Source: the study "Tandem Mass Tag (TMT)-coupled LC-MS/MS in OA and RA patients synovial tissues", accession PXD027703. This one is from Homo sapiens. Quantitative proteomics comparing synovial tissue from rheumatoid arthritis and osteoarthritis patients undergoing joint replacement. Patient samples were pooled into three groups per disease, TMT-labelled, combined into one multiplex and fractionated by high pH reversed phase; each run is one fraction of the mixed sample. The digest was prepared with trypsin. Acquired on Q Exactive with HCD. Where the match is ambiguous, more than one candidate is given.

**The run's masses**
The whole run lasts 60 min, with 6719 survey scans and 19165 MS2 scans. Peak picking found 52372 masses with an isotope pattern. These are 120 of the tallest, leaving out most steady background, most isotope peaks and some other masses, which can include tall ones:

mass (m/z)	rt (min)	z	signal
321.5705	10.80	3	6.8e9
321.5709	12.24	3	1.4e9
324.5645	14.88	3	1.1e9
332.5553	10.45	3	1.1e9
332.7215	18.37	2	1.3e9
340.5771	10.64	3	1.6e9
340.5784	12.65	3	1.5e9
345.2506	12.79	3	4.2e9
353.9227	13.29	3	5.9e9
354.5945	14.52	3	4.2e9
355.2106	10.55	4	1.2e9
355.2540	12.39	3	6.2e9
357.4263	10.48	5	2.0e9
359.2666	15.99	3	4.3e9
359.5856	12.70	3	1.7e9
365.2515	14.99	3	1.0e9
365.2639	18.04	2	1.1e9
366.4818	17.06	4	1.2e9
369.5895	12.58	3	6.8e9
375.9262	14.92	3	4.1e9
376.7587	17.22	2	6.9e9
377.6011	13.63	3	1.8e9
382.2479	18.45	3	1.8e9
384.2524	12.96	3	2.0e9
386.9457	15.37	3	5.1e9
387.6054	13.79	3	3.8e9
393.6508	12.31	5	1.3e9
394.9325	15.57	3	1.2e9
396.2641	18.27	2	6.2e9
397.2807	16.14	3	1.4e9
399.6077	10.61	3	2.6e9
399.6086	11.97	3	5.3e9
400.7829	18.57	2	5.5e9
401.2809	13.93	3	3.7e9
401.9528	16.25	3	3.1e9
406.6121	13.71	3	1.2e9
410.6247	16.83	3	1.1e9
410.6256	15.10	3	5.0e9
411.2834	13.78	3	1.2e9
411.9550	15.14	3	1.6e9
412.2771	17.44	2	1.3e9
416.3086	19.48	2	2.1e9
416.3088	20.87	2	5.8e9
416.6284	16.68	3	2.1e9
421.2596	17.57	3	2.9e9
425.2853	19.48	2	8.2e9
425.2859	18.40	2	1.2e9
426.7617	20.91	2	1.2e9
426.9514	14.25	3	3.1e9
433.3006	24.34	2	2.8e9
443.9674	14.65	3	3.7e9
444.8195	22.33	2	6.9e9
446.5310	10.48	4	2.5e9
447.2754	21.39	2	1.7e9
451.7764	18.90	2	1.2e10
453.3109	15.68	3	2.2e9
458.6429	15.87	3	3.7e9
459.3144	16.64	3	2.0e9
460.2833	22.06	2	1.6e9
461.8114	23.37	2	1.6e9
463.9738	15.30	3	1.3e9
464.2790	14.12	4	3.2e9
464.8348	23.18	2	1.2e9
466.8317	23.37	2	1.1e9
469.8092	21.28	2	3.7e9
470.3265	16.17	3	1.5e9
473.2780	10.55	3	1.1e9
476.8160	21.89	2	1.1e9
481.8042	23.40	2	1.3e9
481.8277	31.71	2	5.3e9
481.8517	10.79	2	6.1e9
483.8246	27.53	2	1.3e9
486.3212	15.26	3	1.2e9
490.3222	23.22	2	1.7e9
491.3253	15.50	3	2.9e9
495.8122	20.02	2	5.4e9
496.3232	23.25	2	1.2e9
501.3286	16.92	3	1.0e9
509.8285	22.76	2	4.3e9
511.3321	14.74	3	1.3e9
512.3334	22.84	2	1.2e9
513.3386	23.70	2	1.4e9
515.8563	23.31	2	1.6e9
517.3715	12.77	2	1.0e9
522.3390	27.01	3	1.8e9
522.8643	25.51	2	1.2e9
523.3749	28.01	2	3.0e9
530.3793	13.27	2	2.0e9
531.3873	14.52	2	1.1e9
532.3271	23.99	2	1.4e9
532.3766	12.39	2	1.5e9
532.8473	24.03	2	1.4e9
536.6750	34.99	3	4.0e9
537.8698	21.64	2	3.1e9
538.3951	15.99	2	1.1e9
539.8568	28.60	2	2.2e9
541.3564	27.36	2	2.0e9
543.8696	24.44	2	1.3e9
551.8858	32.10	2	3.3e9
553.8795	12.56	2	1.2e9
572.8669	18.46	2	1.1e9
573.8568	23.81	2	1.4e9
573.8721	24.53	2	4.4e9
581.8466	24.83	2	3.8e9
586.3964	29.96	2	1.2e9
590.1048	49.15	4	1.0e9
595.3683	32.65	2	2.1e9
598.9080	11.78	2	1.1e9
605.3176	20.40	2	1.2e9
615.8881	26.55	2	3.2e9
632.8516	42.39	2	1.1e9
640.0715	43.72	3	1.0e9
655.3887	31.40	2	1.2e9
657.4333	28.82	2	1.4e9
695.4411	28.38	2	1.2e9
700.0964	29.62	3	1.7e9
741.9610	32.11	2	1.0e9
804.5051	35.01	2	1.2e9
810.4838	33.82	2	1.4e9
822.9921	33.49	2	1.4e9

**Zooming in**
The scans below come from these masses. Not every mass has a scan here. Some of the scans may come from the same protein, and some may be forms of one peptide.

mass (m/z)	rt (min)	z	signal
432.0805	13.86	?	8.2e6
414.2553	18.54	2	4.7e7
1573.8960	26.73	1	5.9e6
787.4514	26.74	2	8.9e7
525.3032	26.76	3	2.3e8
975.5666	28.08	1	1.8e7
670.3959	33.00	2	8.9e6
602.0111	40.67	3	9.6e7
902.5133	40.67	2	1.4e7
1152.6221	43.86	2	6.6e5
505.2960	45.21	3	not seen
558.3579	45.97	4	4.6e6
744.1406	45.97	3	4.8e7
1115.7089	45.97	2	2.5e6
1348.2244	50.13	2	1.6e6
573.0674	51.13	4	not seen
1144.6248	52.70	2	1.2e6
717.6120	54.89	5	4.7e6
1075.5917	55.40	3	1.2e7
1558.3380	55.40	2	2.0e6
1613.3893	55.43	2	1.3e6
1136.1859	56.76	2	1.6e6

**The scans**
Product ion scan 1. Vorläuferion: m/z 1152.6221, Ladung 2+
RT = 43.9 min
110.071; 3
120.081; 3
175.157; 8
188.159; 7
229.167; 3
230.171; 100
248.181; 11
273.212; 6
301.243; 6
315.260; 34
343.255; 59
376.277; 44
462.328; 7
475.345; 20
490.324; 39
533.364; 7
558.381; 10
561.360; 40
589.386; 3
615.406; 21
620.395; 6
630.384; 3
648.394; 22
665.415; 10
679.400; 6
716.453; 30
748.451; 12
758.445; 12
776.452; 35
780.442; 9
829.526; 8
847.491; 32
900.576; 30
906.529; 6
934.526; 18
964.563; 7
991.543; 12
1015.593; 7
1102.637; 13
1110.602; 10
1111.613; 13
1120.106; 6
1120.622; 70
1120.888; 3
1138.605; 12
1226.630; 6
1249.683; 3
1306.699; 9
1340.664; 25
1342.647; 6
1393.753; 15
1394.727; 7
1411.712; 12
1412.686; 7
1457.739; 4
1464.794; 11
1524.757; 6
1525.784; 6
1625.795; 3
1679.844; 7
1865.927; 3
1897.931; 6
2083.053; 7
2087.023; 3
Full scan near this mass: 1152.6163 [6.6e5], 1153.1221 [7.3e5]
Shortlist:
1) [TMT6plex]-IFASQASGFSDALTGM[Oxidation]VK[TMT6plex]: high, 99%
Source protein: Collagen alpha-1(XIV) chain (COL14A1, Q05707)
Marked peaks: [(376.28, "y1"), (475.35, "y2"), (679.40, "y4"), (780.44, "y5"), (964.56, "y7"), (1457.74, "y12"), (343.26, "b1"), (490.32, "b2"), (561.36, "b3"), (648.39, "b4"), (776.45, "b5"), (847.49, "b6"), (934.53, "b7"), (991.54, "b8"), (1138.61, "b9"), (1340.66, "b11"), (1411.71, "b12"), (558.38, "y3-CH4SO"), (615.41, "y4-CH4SO"), (716.45, "y5-CH4SO"), (900.58, "y7-CH4SO"), (1015.59, "y8-CH4SO"), (1102.64, "y9-CH4SO"), (1393.75, "y12-CH4SO"), (1464.79, "y13-CH4SO"), (630.38, "b4-H2O"), (758.45, "b5-H2O"), (315.26, "a1"), (462.33, "a2"), (533.36, "a3"), (620.40, "a4"), (748.45, "a5"), (906.53, "a7"), (1120.62, "parent-CH4SO 2+"), (120.08, "imm. F"), (230.17, "tag ion")]

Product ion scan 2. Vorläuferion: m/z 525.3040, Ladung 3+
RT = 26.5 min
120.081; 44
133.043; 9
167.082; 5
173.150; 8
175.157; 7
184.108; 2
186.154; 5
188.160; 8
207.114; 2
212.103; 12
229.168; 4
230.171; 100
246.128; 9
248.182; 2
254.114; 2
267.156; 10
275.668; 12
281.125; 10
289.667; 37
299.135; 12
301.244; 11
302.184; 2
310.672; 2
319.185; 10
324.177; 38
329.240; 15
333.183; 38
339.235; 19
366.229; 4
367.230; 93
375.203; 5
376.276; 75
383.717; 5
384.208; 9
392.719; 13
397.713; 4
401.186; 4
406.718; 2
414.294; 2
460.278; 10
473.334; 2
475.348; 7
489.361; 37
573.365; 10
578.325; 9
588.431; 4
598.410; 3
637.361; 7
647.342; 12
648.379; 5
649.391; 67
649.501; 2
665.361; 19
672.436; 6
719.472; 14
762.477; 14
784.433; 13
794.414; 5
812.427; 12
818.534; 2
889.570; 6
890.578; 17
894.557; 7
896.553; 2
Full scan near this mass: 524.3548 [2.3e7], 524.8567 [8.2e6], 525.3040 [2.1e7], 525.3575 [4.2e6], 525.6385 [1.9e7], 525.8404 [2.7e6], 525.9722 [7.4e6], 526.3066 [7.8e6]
Shortlist:
1) [TMT6plex]-HPNSFIC[Carbamidomethyl]LK[TMT6plex]: high, 99%
Source protein: Mimecan (OGN, P20774)
Marked peaks: [(376.28, "y1"), (489.36, "y2"), (649.39, "y3"), (762.48, "y4"), (367.23, "b1"), (578.33, "b3"), (289.67, "b3 2+"), (665.36, "b4"), (333.18, "b4 2+"), (812.43, "b5"), (406.72, "b5 2+"), (647.34, "b4-H2O"), (324.18, "b4-H2O 2+"), (794.41, "b5-H2O"), (397.71, "b5-H2O 2+"), (339.24, "a1"), (637.36, "a4"), (784.43, "a5"), (184.11, "internal PN-CO"), (212.10, "internal PN"), (281.13, "internal PNS-H2O"), (299.14, "internal PNS"), (120.08, "imm. F"), (133.04, "imm. C(cam)"), (230.17, "tag ion")]

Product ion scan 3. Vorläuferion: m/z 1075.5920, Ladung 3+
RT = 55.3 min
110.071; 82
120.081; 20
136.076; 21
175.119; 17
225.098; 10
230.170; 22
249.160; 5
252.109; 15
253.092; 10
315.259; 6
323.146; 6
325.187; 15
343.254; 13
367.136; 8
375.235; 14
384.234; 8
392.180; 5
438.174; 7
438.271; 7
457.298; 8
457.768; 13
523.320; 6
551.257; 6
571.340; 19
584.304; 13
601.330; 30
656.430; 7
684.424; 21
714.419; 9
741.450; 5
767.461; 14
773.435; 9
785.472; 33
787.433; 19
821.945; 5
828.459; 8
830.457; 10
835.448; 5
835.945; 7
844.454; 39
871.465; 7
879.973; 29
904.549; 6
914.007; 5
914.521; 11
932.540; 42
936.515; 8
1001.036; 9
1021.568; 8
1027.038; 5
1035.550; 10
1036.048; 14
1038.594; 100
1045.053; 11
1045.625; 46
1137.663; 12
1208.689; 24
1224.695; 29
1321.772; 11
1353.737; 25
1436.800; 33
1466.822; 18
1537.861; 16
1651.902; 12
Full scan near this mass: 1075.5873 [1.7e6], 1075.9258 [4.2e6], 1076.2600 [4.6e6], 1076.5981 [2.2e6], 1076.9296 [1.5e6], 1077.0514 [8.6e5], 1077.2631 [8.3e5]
Shortlist:
1) [TMT6plex]-LNNLTFLYLDHNALESVPLNLPESLR: high, 99%
Source protein: Mimecan (OGN, P20774)
Marked peaks: [(175.12, "y1"), (375.24, "y3"), (601.33, "y5"), (714.42, "y6"), (828.46, "y7"), (1038.59, "y9"), (1137.66, "y10"), (1224.70, "y11"), (1353.74, "y12"), (1466.82, "y13"), (1537.86, "y14"), (1651.90, "y15"), (343.25, "b1"), (457.30, "b2"), (571.34, "b3"), (684.42, "b4"), (785.47, "b5"), (932.54, "b6"), (1045.63, "b7"), (1208.69, "b8"), (1321.77, "b9"), (1436.80, "b10"), (787.43, "b11 2+"), (844.45, "b12 2+"), (879.97, "b13 2+"), (936.52, "b14 2+"), (1001.04, "b15 2+"), (584.30, "y5-NH3"), (1021.57, "y9-NH3"), (767.46, "b5-H2O"), (835.45, "b12-H2O 2+"), (835.95, "b12-NH3 2+"), (871.47, "b13-NH3 2+"), (1035.55, "b16-H2O 2+"), (1036.05, "b16-NH3 2+"), (315.26, "a1"), (656.43, "a4"), (904.55, "a6"), (225.10, "internal DH-CO"), (252.11, "internal HN"), (253.09, "internal DH"), (323.15, "internal HNA"), (325.19, "internal PLN"), (367.14, "internal DHN"), (392.18, "internal YLD"), (438.17, "internal DHNA"), (438.27, "internal PLNL"), (110.07, "imm. H"), (120.08, "imm. F"), (136.08, "imm. Y"), (230.17, "tag ion")]

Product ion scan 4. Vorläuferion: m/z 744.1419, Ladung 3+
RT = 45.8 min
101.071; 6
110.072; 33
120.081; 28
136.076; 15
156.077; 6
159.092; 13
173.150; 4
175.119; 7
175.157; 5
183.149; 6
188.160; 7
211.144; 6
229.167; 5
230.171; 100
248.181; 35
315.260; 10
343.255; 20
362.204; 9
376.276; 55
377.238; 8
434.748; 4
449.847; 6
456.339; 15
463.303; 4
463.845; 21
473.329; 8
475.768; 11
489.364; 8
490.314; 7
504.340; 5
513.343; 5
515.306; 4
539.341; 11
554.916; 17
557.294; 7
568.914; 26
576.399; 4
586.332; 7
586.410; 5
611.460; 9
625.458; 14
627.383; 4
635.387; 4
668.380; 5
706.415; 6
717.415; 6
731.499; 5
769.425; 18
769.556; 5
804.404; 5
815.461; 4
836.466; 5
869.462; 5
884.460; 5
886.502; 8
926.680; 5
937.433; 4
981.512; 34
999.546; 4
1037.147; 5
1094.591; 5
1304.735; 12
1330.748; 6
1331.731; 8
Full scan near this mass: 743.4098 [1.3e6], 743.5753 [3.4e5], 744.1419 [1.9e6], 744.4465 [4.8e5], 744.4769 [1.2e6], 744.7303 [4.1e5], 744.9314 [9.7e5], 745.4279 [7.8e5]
Shortlist:
1) [TMT6plex]-LLLK[TMT6plex]PLLPDTEYK[TMT6plex]: high, 99%
Source protein: Collagen alpha-1(XIV) chain (COL14A1, Q05707)
Marked peaks: [(376.28, "y1"), (539.34, "y2"), (668.38, "y3"), (769.43, "y4"), (884.46, "y5"), (981.51, "y6"), (1094.59, "y7"), (1304.74, "y9"), (343.26, "b1"), (456.34, "b2"), (926.68, "b4"), (463.85, "b4 2+"), (568.91, "b6 2+"), (625.46, "b7 2+"), (731.50, "b9 2+"), (315.26, "a1"), (136.08, "imm. Y"), (230.17, "tag ion")]

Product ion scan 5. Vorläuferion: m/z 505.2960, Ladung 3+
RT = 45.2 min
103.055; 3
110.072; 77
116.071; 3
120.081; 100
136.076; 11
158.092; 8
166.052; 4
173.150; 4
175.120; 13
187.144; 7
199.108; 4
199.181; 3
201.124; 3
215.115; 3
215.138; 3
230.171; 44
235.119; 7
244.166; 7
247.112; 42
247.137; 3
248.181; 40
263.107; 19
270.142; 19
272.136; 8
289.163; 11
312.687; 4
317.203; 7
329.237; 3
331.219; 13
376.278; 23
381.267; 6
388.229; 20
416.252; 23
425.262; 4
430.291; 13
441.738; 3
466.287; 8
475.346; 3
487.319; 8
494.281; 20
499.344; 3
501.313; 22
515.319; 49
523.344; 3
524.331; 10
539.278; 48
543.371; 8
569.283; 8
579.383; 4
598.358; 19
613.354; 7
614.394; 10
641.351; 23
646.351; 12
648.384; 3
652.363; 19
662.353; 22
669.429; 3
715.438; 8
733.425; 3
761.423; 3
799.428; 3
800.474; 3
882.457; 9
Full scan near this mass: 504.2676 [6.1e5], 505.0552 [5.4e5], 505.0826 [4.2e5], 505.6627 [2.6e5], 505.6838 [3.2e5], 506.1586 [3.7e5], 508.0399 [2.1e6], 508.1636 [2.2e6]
Shortlist:
1) [TMT6plex]-HGDIFTILVGGR: high, 99%
Source protein: Prostacyclin synthase (PTGIS, Q16647)
Marked peaks: [(175.12, "y1"), (289.16, "y3"), (388.23, "y4"), (501.31, "y5"), (614.39, "y6"), (715.44, "y7"), (539.28, "b3"), (270.14, "b3 2+"), (652.36, "b4"), (799.43, "b5"), (613.35, "b9 2+"), (158.09, "y1-NH3"), (215.12, "y2-NH3"), (272.14, "y3-NH3"), (882.46, "b6-H2O"), (441.74, "b6-H2O 2+"), (187.14, "internal TI-CO"), (215.14, "internal TI"), (110.07, "imm. H"), (120.08, "imm. F"), (230.17, "tag ion")]

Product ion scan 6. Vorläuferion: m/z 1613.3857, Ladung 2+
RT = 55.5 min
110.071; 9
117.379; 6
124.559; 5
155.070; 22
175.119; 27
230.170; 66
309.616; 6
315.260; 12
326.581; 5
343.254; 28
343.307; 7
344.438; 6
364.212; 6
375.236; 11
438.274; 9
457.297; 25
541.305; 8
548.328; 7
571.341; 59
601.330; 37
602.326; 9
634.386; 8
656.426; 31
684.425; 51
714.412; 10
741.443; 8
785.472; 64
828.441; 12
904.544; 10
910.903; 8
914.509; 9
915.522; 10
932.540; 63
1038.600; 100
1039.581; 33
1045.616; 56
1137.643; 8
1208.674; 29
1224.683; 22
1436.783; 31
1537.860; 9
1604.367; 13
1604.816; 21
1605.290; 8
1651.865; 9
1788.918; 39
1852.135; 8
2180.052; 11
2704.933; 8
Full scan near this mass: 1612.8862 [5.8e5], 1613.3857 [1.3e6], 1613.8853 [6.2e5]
Shortlist:
1) [TMT6plex]-LNNLTFLYLDHNALESVPLNLPESLR selected as M+1: high, 98%
Source protein: Mimecan (OGN, P20774)
Marked peaks: [(175.12, "y1"), (375.24, "y3"), (601.33, "y5"), (714.41, "y6"), (1038.60, "y9"), (1224.68, "y11"), (1537.86, "y14"), (343.25, "b1"), (457.30, "b2"), (571.34, "b3"), (684.43, "b4"), (785.47, "b5"), (932.54, "b6"), (1045.62, "b7"), (1208.67, "b8"), (1436.78, "b10"), (915.52, "b6-NH3"), (315.26, "a1"), (656.43, "a4"), (904.54, "a6"), (1604.37, "parent-NH3 2+"), (438.27, "internal PLNL"), (110.07, "imm. H"), (230.17, "tag ion")]

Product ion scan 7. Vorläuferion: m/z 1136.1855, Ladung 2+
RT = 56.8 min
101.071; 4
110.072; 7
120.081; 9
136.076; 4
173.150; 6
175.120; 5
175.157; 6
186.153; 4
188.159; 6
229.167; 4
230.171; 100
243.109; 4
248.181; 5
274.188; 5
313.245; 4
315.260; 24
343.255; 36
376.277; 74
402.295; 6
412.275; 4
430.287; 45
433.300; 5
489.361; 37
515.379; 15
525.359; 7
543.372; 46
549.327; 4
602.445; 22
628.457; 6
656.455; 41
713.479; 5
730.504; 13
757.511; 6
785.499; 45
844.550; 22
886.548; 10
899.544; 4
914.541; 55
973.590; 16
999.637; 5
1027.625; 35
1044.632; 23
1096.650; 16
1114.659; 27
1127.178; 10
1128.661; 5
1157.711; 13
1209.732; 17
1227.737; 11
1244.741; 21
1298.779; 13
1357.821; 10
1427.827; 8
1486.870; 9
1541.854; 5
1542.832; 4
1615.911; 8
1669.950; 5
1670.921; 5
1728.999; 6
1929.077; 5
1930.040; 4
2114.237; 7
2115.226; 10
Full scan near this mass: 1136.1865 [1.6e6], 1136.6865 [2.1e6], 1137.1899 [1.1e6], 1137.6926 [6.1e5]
Shortlist:
1) [TMT6plex]-LSLLEELSLAENQLLK[TMT6plex]: high, 99%
Source protein: Mimecan (OGN, P20774)
Marked peaks: [(376.28, "y1"), (489.36, "y2"), (602.45, "y3"), (730.50, "y4"), (844.55, "y5"), (973.59, "y6"), (1044.63, "y7"), (1157.71, "y8"), (1244.74, "y9"), (1357.82, "y10"), (1486.87, "y11"), (1615.91, "y12"), (1729.00, "y13"), (343.26, "b1"), (430.29, "b2"), (543.37, "b3"), (656.46, "b4"), (785.50, "b5"), (914.54, "b6"), (1027.63, "b7"), (1114.66, "b8"), (1227.74, "b9"), (1298.78, "b10"), (1427.83, "b11"), (1541.85, "b12"), (713.48, "y4-NH3"), (412.28, "b2-H2O"), (525.36, "b3-H2O"), (1096.65, "b8-H2O"), (1209.73, "b9-H2O"), (315.26, "a1"), (402.30, "a2"), (515.38, "a3"), (628.46, "a4"), (886.55, "a6"), (999.64, "a7"), (1127.18, "parent-H2O 2+"), (243.11, "internal NQ"), (101.07, "imm. Q"), (230.17, "tag ion")]

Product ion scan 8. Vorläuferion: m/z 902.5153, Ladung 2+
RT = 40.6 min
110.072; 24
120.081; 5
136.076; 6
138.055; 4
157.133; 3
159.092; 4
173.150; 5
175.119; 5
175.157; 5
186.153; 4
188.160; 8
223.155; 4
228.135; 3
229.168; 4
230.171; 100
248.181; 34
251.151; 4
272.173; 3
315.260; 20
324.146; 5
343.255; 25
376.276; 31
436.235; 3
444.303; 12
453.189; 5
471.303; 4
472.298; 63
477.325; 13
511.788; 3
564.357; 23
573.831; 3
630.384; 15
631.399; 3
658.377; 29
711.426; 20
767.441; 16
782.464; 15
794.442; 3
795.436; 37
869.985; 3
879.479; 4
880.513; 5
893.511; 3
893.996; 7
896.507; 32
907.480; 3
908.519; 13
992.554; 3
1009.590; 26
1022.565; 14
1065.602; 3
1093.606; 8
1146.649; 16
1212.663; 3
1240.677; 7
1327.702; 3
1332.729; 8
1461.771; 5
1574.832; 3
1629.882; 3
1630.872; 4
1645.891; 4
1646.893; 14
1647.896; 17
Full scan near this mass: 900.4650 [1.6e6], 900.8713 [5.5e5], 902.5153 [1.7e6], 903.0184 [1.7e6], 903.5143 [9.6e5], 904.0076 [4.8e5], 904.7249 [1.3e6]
Shortlist:
1) [TMT6plex]-IEWHLNAFSTK[TMT6plex]: high, 99%
Source protein: Collagen alpha-1(XIV) chain (COL14A1, Q05707)
Marked peaks: [(376.28, "y1"), (477.33, "y2"), (564.36, "y3"), (711.43, "y4"), (782.46, "y5"), (896.51, "y6"), (1009.59, "y7"), (1146.65, "y8"), (573.83, "y8 2+"), (1332.73, "y9"), (1461.77, "y10"), (343.26, "b1"), (472.30, "b2"), (658.38, "b3"), (795.44, "b4"), (908.52, "b5"), (1022.57, "b6"), (511.79, "b6 2+"), (1093.61, "b7"), (1240.68, "b8"), (1327.70, "b9"), (879.48, "y6-NH3"), (992.55, "y7-NH3"), (315.26, "a1"), (444.30, "a2"), (630.38, "a3"), (767.44, "a4"), (1065.60, "a7"), (893.51, "parent-H2O 2+"), (894.00, "parent-NH3 2+"), (223.16, "internal HL-CO"), (228.14, "internal LN"), (251.15, "internal HL"), (324.15, "internal WH"), (436.24, "internal HLNA"), (453.19, "internal EWH"), (110.07, "imm. H"), (120.08, "imm. F"), (159.09, "imm. W"), (230.17, "tag ion")]

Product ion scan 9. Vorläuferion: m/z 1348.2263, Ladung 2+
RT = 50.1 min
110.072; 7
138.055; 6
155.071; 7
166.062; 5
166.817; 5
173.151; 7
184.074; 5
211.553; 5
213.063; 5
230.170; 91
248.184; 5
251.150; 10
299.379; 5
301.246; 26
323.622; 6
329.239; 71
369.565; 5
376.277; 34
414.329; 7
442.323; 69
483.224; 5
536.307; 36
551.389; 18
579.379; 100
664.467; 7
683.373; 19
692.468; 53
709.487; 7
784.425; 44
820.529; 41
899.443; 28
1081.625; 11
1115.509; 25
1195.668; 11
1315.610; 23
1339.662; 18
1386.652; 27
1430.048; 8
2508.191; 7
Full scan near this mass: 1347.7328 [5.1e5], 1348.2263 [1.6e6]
Shortlist:
1) [TMT6plex]-VIHLQFNNIASITDDTFC[Carbamidomethyl]K[TMT6plex] selected as M+1: high, 99%
Source protein: Mimecan (OGN, P20774)
Marked peaks: [(376.28, "y1"), (536.31, "y2"), (683.37, "y3"), (784.43, "y4"), (899.44, "y5"), (1115.51, "y7"), (1386.65, "y10"), (329.24, "b1"), (442.32, "b2"), (579.38, "b3"), (692.47, "b4"), (820.53, "b5"), (1081.63, "b7"), (1195.67, "b8"), (301.25, "a1"), (414.33, "a2"), (551.39, "a3"), (664.47, "a4"), (251.15, "internal IH"), (110.07, "imm. H"), (230.17, "tag ion")]

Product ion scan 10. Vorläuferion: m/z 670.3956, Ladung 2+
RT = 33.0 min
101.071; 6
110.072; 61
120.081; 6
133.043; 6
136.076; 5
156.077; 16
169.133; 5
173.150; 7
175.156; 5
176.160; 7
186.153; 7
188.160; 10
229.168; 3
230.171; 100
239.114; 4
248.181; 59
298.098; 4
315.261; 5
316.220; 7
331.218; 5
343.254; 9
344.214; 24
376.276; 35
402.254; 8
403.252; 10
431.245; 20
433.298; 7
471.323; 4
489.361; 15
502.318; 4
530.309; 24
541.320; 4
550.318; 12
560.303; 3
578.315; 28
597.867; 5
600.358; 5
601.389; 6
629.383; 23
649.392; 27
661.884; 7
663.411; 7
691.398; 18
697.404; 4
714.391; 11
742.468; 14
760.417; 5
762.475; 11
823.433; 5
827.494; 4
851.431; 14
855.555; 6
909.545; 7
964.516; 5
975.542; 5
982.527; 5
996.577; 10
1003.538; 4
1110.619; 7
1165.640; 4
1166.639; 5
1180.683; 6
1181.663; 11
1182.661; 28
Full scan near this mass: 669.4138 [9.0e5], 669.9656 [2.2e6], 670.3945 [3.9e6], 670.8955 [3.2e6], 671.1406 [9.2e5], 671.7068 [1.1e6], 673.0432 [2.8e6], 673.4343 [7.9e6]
Relative to scan 2, this peptide measures about 234.11 Da lighter. Shared peaks include that scan's y1, y2, y3 and y4. Shifted by that mass: that scan's b3 to 344.21 (b1 here), b4 to 431.25 (b2 here), b5 to 578.32 (b3 here).
Shortlist:
1) [TMT6plex]-NSFIC[Carbamidomethyl]LK[TMT6plex]: high, 99%
Source protein: Mimecan (OGN, P20774)
Marked peaks: [(376.28, "y1"), (489.36, "y2"), (649.39, "y3"), (762.48, "y4"), (909.55, "y5"), (996.58, "y6"), (344.21, "b1"), (431.25, "b2"), (578.32, "b3"), (691.40, "b4"), (851.43, "b5"), (964.52, "b6"), (560.30, "b3-H2O"), (316.22, "a1"), (403.25, "a2"), (550.32, "a3"), (823.43, "a5"), (661.88, "parent-NH3 2+"), (120.08, "imm. F"), (133.04, "imm. C(cam)"), (230.17, "tag ion")]

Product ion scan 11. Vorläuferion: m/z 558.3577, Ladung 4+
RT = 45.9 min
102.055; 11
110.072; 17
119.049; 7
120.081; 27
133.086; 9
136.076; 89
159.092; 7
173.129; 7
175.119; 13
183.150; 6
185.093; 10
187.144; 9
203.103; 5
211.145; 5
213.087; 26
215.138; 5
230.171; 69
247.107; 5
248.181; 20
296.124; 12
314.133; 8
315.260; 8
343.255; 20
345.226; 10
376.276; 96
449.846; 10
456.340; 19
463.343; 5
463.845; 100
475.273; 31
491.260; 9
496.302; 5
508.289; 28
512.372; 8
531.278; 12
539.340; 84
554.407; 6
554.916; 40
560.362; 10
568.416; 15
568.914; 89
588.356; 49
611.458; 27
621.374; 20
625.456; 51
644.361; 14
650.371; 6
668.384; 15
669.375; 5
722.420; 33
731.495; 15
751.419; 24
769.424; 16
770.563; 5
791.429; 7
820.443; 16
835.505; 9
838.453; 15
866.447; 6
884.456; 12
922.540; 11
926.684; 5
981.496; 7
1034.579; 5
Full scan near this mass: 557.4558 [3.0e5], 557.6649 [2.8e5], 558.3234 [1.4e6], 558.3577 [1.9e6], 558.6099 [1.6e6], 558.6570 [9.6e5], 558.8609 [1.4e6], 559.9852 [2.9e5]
Same neutral mass as scan 4, in a different charge state and at about the same time. Recurring here: scan 4's b6 2+, b7 2+, b9 2+, y1, y2, y3, y4 and y5.
Shortlist:
1) [TMT6plex]-LLLK[TMT6plex]PLLPDTEYK[TMT6plex]: high, 99%
Source protein: Collagen alpha-1(XIV) chain (COL14A1, Q05707)
Marked peaks: [(376.28, "y1"), (539.34, "y2"), (668.38, "y3"), (769.42, "y4"), (884.46, "y5"), (491.26, "y6 2+"), (343.26, "b1"), (456.34, "b2"), (926.68, "b4"), (463.85, "b4 2+"), (512.37, "b5 2+"), (568.91, "b6 2+"), (625.46, "b7 2+"), (731.50, "b9 2+"), (650.37, "y3-H2O"), (751.42, "y4-H2O"), (866.45, "y5-H2O"), (644.36, "y9-NH3 2+"), (315.26, "a1"), (183.15, "internal PL-CO"), (185.09, "internal PD-CO"), (211.15, "internal PL"), (213.09, "internal PD"), (296.12, "internal PDT-H2O"), (314.13, "internal PDT"), (102.06, "imm. E"), (136.08, "imm. Y"), (230.17, "tag ion")]

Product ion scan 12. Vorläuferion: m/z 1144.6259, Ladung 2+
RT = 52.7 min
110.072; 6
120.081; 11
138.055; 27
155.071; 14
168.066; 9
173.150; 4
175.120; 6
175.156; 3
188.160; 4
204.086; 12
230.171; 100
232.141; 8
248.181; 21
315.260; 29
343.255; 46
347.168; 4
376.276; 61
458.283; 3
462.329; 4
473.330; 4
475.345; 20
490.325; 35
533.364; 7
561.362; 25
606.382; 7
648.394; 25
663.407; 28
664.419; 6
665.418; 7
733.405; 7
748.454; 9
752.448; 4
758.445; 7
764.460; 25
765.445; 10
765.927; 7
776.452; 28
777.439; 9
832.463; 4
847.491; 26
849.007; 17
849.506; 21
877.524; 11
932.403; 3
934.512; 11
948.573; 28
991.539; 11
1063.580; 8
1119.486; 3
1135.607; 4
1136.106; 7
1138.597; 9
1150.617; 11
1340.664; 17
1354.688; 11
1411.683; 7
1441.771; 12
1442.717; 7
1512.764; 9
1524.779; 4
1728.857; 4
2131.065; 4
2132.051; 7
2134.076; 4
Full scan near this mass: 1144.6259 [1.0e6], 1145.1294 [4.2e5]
Relative to scan 1, this peptide measures about 15.99 Da lighter. Shared peaks include scan 1's b6, b7, b8, b9, b11, b12, y1 and y2. Moved by the same mass: scan 1's y4 to 663.41, y5 to 764.46, y7 to 948.57, y12 to 1441.77.
Shortlist:
1) [TMT6plex]-IFASQASGFSDALTGMVK[TMT6plex]: high, 99%
Source protein: Collagen alpha-1(XIV) chain (COL14A1, Q05707)
Marked peaks: [(376.28, "y1"), (475.35, "y2"), (606.38, "y3"), (663.41, "y4"), (764.46, "y5"), (877.52, "y6"), (948.57, "y7"), (1150.62, "y9"), (1441.77, "y12"), (1512.76, "y13"), (343.26, "b1"), (490.33, "b2"), (561.36, "b3"), (648.39, "b4"), (776.45, "b5"), (847.49, "b6"), (934.51, "b7"), (991.54, "b8"), (1138.60, "b9"), (1340.66, "b11"), (1411.68, "b12"), (1524.78, "b13"), (758.45, "b5-H2O"), (315.26, "a1"), (462.33, "a2"), (533.36, "a3"), (748.45, "a5"), (1135.61, "parent-H2O 2+"), (1136.11, "parent-NH3 2+"), (120.08, "imm. F"), (230.17, "tag ion")]

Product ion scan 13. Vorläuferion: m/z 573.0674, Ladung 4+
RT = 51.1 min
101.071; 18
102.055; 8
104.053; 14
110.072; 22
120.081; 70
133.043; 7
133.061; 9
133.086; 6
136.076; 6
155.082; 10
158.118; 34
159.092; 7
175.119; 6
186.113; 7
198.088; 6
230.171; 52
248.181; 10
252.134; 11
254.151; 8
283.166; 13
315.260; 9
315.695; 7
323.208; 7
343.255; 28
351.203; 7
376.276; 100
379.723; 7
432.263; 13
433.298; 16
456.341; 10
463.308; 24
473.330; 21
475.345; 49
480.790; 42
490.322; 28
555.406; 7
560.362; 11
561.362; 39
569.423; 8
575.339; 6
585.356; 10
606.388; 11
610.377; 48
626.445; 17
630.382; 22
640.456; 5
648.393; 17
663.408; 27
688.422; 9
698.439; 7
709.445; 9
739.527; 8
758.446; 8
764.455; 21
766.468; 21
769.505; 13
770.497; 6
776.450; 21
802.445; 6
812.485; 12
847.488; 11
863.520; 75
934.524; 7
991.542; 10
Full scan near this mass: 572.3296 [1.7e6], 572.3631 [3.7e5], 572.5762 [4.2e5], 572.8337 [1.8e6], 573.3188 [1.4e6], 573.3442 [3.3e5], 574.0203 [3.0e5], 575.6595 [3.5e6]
Shortlist:
1) [TMT6plex]-IFASQASGFSDALTGMVK[TMT6plex] selected as M+1: high, 99%
Source protein: Collagen alpha-1(XIV) chain (COL14A1, Q05707)
Marked peaks: [(376.28, "y1"), (475.35, "y2"), (606.39, "y3"), (663.41, "y4"), (764.46, "y5"), (343.26, "b1"), (490.32, "b2"), (561.36, "b3"), (648.39, "b4"), (776.45, "b5"), (847.49, "b6"), (934.52, "b7"), (991.54, "b8"), (630.38, "b4-H2O"), (758.45, "b5-H2O"), (315.26, "a1"), (101.07, "imm. Q"), (104.05, "imm. M"), (120.08, "imm. F"), (230.17, "tag ion")]

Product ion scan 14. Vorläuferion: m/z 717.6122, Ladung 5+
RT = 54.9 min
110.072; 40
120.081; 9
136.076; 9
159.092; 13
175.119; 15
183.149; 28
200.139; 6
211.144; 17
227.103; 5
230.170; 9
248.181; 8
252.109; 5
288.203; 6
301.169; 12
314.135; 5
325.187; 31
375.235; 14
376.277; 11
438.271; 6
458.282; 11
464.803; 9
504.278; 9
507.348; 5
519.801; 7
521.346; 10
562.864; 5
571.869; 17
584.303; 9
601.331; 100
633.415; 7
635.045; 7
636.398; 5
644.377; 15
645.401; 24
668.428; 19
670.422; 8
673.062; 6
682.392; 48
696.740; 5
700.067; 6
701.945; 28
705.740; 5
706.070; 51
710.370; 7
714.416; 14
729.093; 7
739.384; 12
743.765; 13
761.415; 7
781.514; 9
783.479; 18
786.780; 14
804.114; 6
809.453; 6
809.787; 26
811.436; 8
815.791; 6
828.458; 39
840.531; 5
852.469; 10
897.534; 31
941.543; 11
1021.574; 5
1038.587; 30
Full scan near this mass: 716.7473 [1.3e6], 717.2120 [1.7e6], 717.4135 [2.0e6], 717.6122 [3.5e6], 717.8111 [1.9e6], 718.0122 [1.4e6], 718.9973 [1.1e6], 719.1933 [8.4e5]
Shortlist:
1) [TMT6plex]-K[TMT6plex]LNNLTFLYLDHNALESVPLNLPESLR selected as M+2: fairly high, 95%
Source protein: Mimecan (OGN, P20774)
Marked peaks: [(175.12, "y1"), (288.20, "y2"), (375.24, "y3"), (504.28, "y4"), (601.33, "y5"), (301.17, "y5 2+"), (714.42, "y6"), (828.46, "y7"), (941.54, "y8"), (1038.59, "y9"), (519.80, "y9 2+"), (464.80, "b4 2+"), (521.35, "b5 2+"), (571.87, "b6 2+"), (645.40, "b7 2+"), (701.95, "b8 2+"), (783.48, "b9 2+"), (897.53, "b11 2+"), (644.38, "b12 3+"), (682.39, "b13 3+"), (706.07, "b14 3+"), (743.77, "b15 3+"), (786.78, "b16 3+"), (815.79, "b17 3+"), (584.30, "y5-NH3"), (811.44, "y7-NH3"), (1021.57, "y9-NH3"), (562.86, "b6-H2O 2+"), (636.40, "b7-H2O 2+"), (183.15, "internal PL-CO"), (211.14, "internal PL"), (227.10, "internal PE"), (252.11, "internal HN"), (314.14, "internal PES"), (325.19, "internal PLN"), (438.27, "internal PLNL"), (110.07, "imm. H"), (120.08, "imm. F"), (136.08, "imm. Y"), (230.17, "tag ion")]

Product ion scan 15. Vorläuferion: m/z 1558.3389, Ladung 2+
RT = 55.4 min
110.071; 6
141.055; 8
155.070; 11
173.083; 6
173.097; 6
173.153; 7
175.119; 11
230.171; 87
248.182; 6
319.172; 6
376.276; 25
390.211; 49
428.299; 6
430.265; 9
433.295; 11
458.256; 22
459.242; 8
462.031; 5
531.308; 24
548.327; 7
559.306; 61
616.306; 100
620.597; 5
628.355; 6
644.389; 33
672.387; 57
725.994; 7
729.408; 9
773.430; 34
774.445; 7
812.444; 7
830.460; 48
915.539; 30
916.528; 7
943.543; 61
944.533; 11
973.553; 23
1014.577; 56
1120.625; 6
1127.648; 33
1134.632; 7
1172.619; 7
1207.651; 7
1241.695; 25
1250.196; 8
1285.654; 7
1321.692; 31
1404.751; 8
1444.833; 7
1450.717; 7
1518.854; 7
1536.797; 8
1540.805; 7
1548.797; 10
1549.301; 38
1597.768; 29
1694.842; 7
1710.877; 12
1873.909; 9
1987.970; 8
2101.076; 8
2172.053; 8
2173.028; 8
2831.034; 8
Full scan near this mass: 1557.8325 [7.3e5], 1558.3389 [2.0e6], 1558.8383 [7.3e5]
Shortlist:
1) [TMT6plex]-GGNTLTGLALNYIFENSFK[TMT6plex]PEAGSR selected as M+1: high, 99%
Source protein: Collagen alpha-1(XIV) chain (COL14A1, Q05707)
Marked peaks: [(175.12, "y1"), (319.17, "y3"), (390.21, "y4"), (616.31, "y6"), (973.55, "y7"), (1120.63, "y8"), (1207.65, "y9"), (1321.69, "y10"), (1710.88, "y13"), (1987.97, "y15"), (2101.08, "y16"), (458.26, "b3"), (559.31, "b4"), (672.39, "b5"), (773.43, "b6"), (830.46, "b7"), (943.54, "b8"), (1014.58, "b9"), (1127.65, "b10"), (1241.70, "b11"), (1404.75, "b12"), (1250.20, "b19 2+"), (812.44, "b7-H2O"), (430.27, "a3"), (531.31, "a4"), (644.39, "a5"), (915.54, "a8"), (1549.30, "parent-NH3 2+"), (230.17, "tag ion")]

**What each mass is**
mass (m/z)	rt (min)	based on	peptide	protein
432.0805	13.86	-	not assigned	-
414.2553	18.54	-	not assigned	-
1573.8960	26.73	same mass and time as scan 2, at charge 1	[TMT6plex]-HPNSFIC[Carbamidomethyl]LK[TMT6plex]	OGN
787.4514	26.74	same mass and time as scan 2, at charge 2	[TMT6plex]-HPNSFIC[Carbamidomethyl]LK[TMT6plex]	OGN
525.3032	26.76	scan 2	[TMT6plex]-HPNSFIC[Carbamidomethyl]LK[TMT6plex]	OGN
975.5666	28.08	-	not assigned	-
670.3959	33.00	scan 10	[TMT6plex]-NSFIC[Carbamidomethyl]LK[TMT6plex]	OGN
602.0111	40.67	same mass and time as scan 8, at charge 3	[TMT6plex]-IEWHLNAFSTK[TMT6plex]	COL14A1
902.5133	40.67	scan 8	[TMT6plex]-IEWHLNAFSTK[TMT6plex]	COL14A1
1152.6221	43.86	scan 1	[TMT6plex]-IFASQASGFSDALTGM[Oxidation]VK[TMT6plex]	COL14A1
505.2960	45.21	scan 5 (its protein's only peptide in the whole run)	[TMT6plex]-HGDIFTILVGGR	PTGIS (rests on one peptide)
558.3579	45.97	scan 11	[TMT6plex]-LLLK[TMT6plex]PLLPDTEYK[TMT6plex]	COL14A1
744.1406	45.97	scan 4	[TMT6plex]-LLLK[TMT6plex]PLLPDTEYK[TMT6plex]	COL14A1
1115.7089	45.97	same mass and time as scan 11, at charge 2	[TMT6plex]-LLLK[TMT6plex]PLLPDTEYK[TMT6plex]	COL14A1
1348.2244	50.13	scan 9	[TMT6plex]-VIHLQFNNIASITDDTFC[Carbamidomethyl]K[TMT6plex] selected as M+1	OGN
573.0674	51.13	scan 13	[TMT6plex]-IFASQASGFSDALTGMVK[TMT6plex] selected as M+1	COL14A1
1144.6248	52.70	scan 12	[TMT6plex]-IFASQASGFSDALTGMVK[TMT6plex]	COL14A1
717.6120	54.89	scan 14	[TMT6plex]-K[TMT6plex]LNNLTFLYLDHNALESVPLNLPESLR selected as M+2	OGN
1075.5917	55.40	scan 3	[TMT6plex]-LNNLTFLYLDHNALESVPLNLPESLR	OGN
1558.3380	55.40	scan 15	[TMT6plex]-GGNTLTGLALNYIFENSFK[TMT6plex]PEAGSR selected as M+1	COL14A1
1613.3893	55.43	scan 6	[TMT6plex]-LNNLTFLYLDHNALESVPLNLPESLR selected as M+1	OGN
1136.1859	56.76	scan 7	[TMT6plex]-LSLLEELSLAENQLLK[TMT6plex]	OGN

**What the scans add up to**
- Scans 1, 4, 8, 11, 12, 13 and 15: 4 peptides of Collagen alpha-1(XIV) chain (COL14A1, Q05707). These scans cover residues 208-218, 232-256, 793-805 and 899-916 of its 1796 residues.
- Scans 2, 3, 6, 7, 9, 10 and 14: 6 peptides of Mimecan (OGN, P20774). These scans cover residues 166-181, 211-256 and 282-290 of its 298 residues.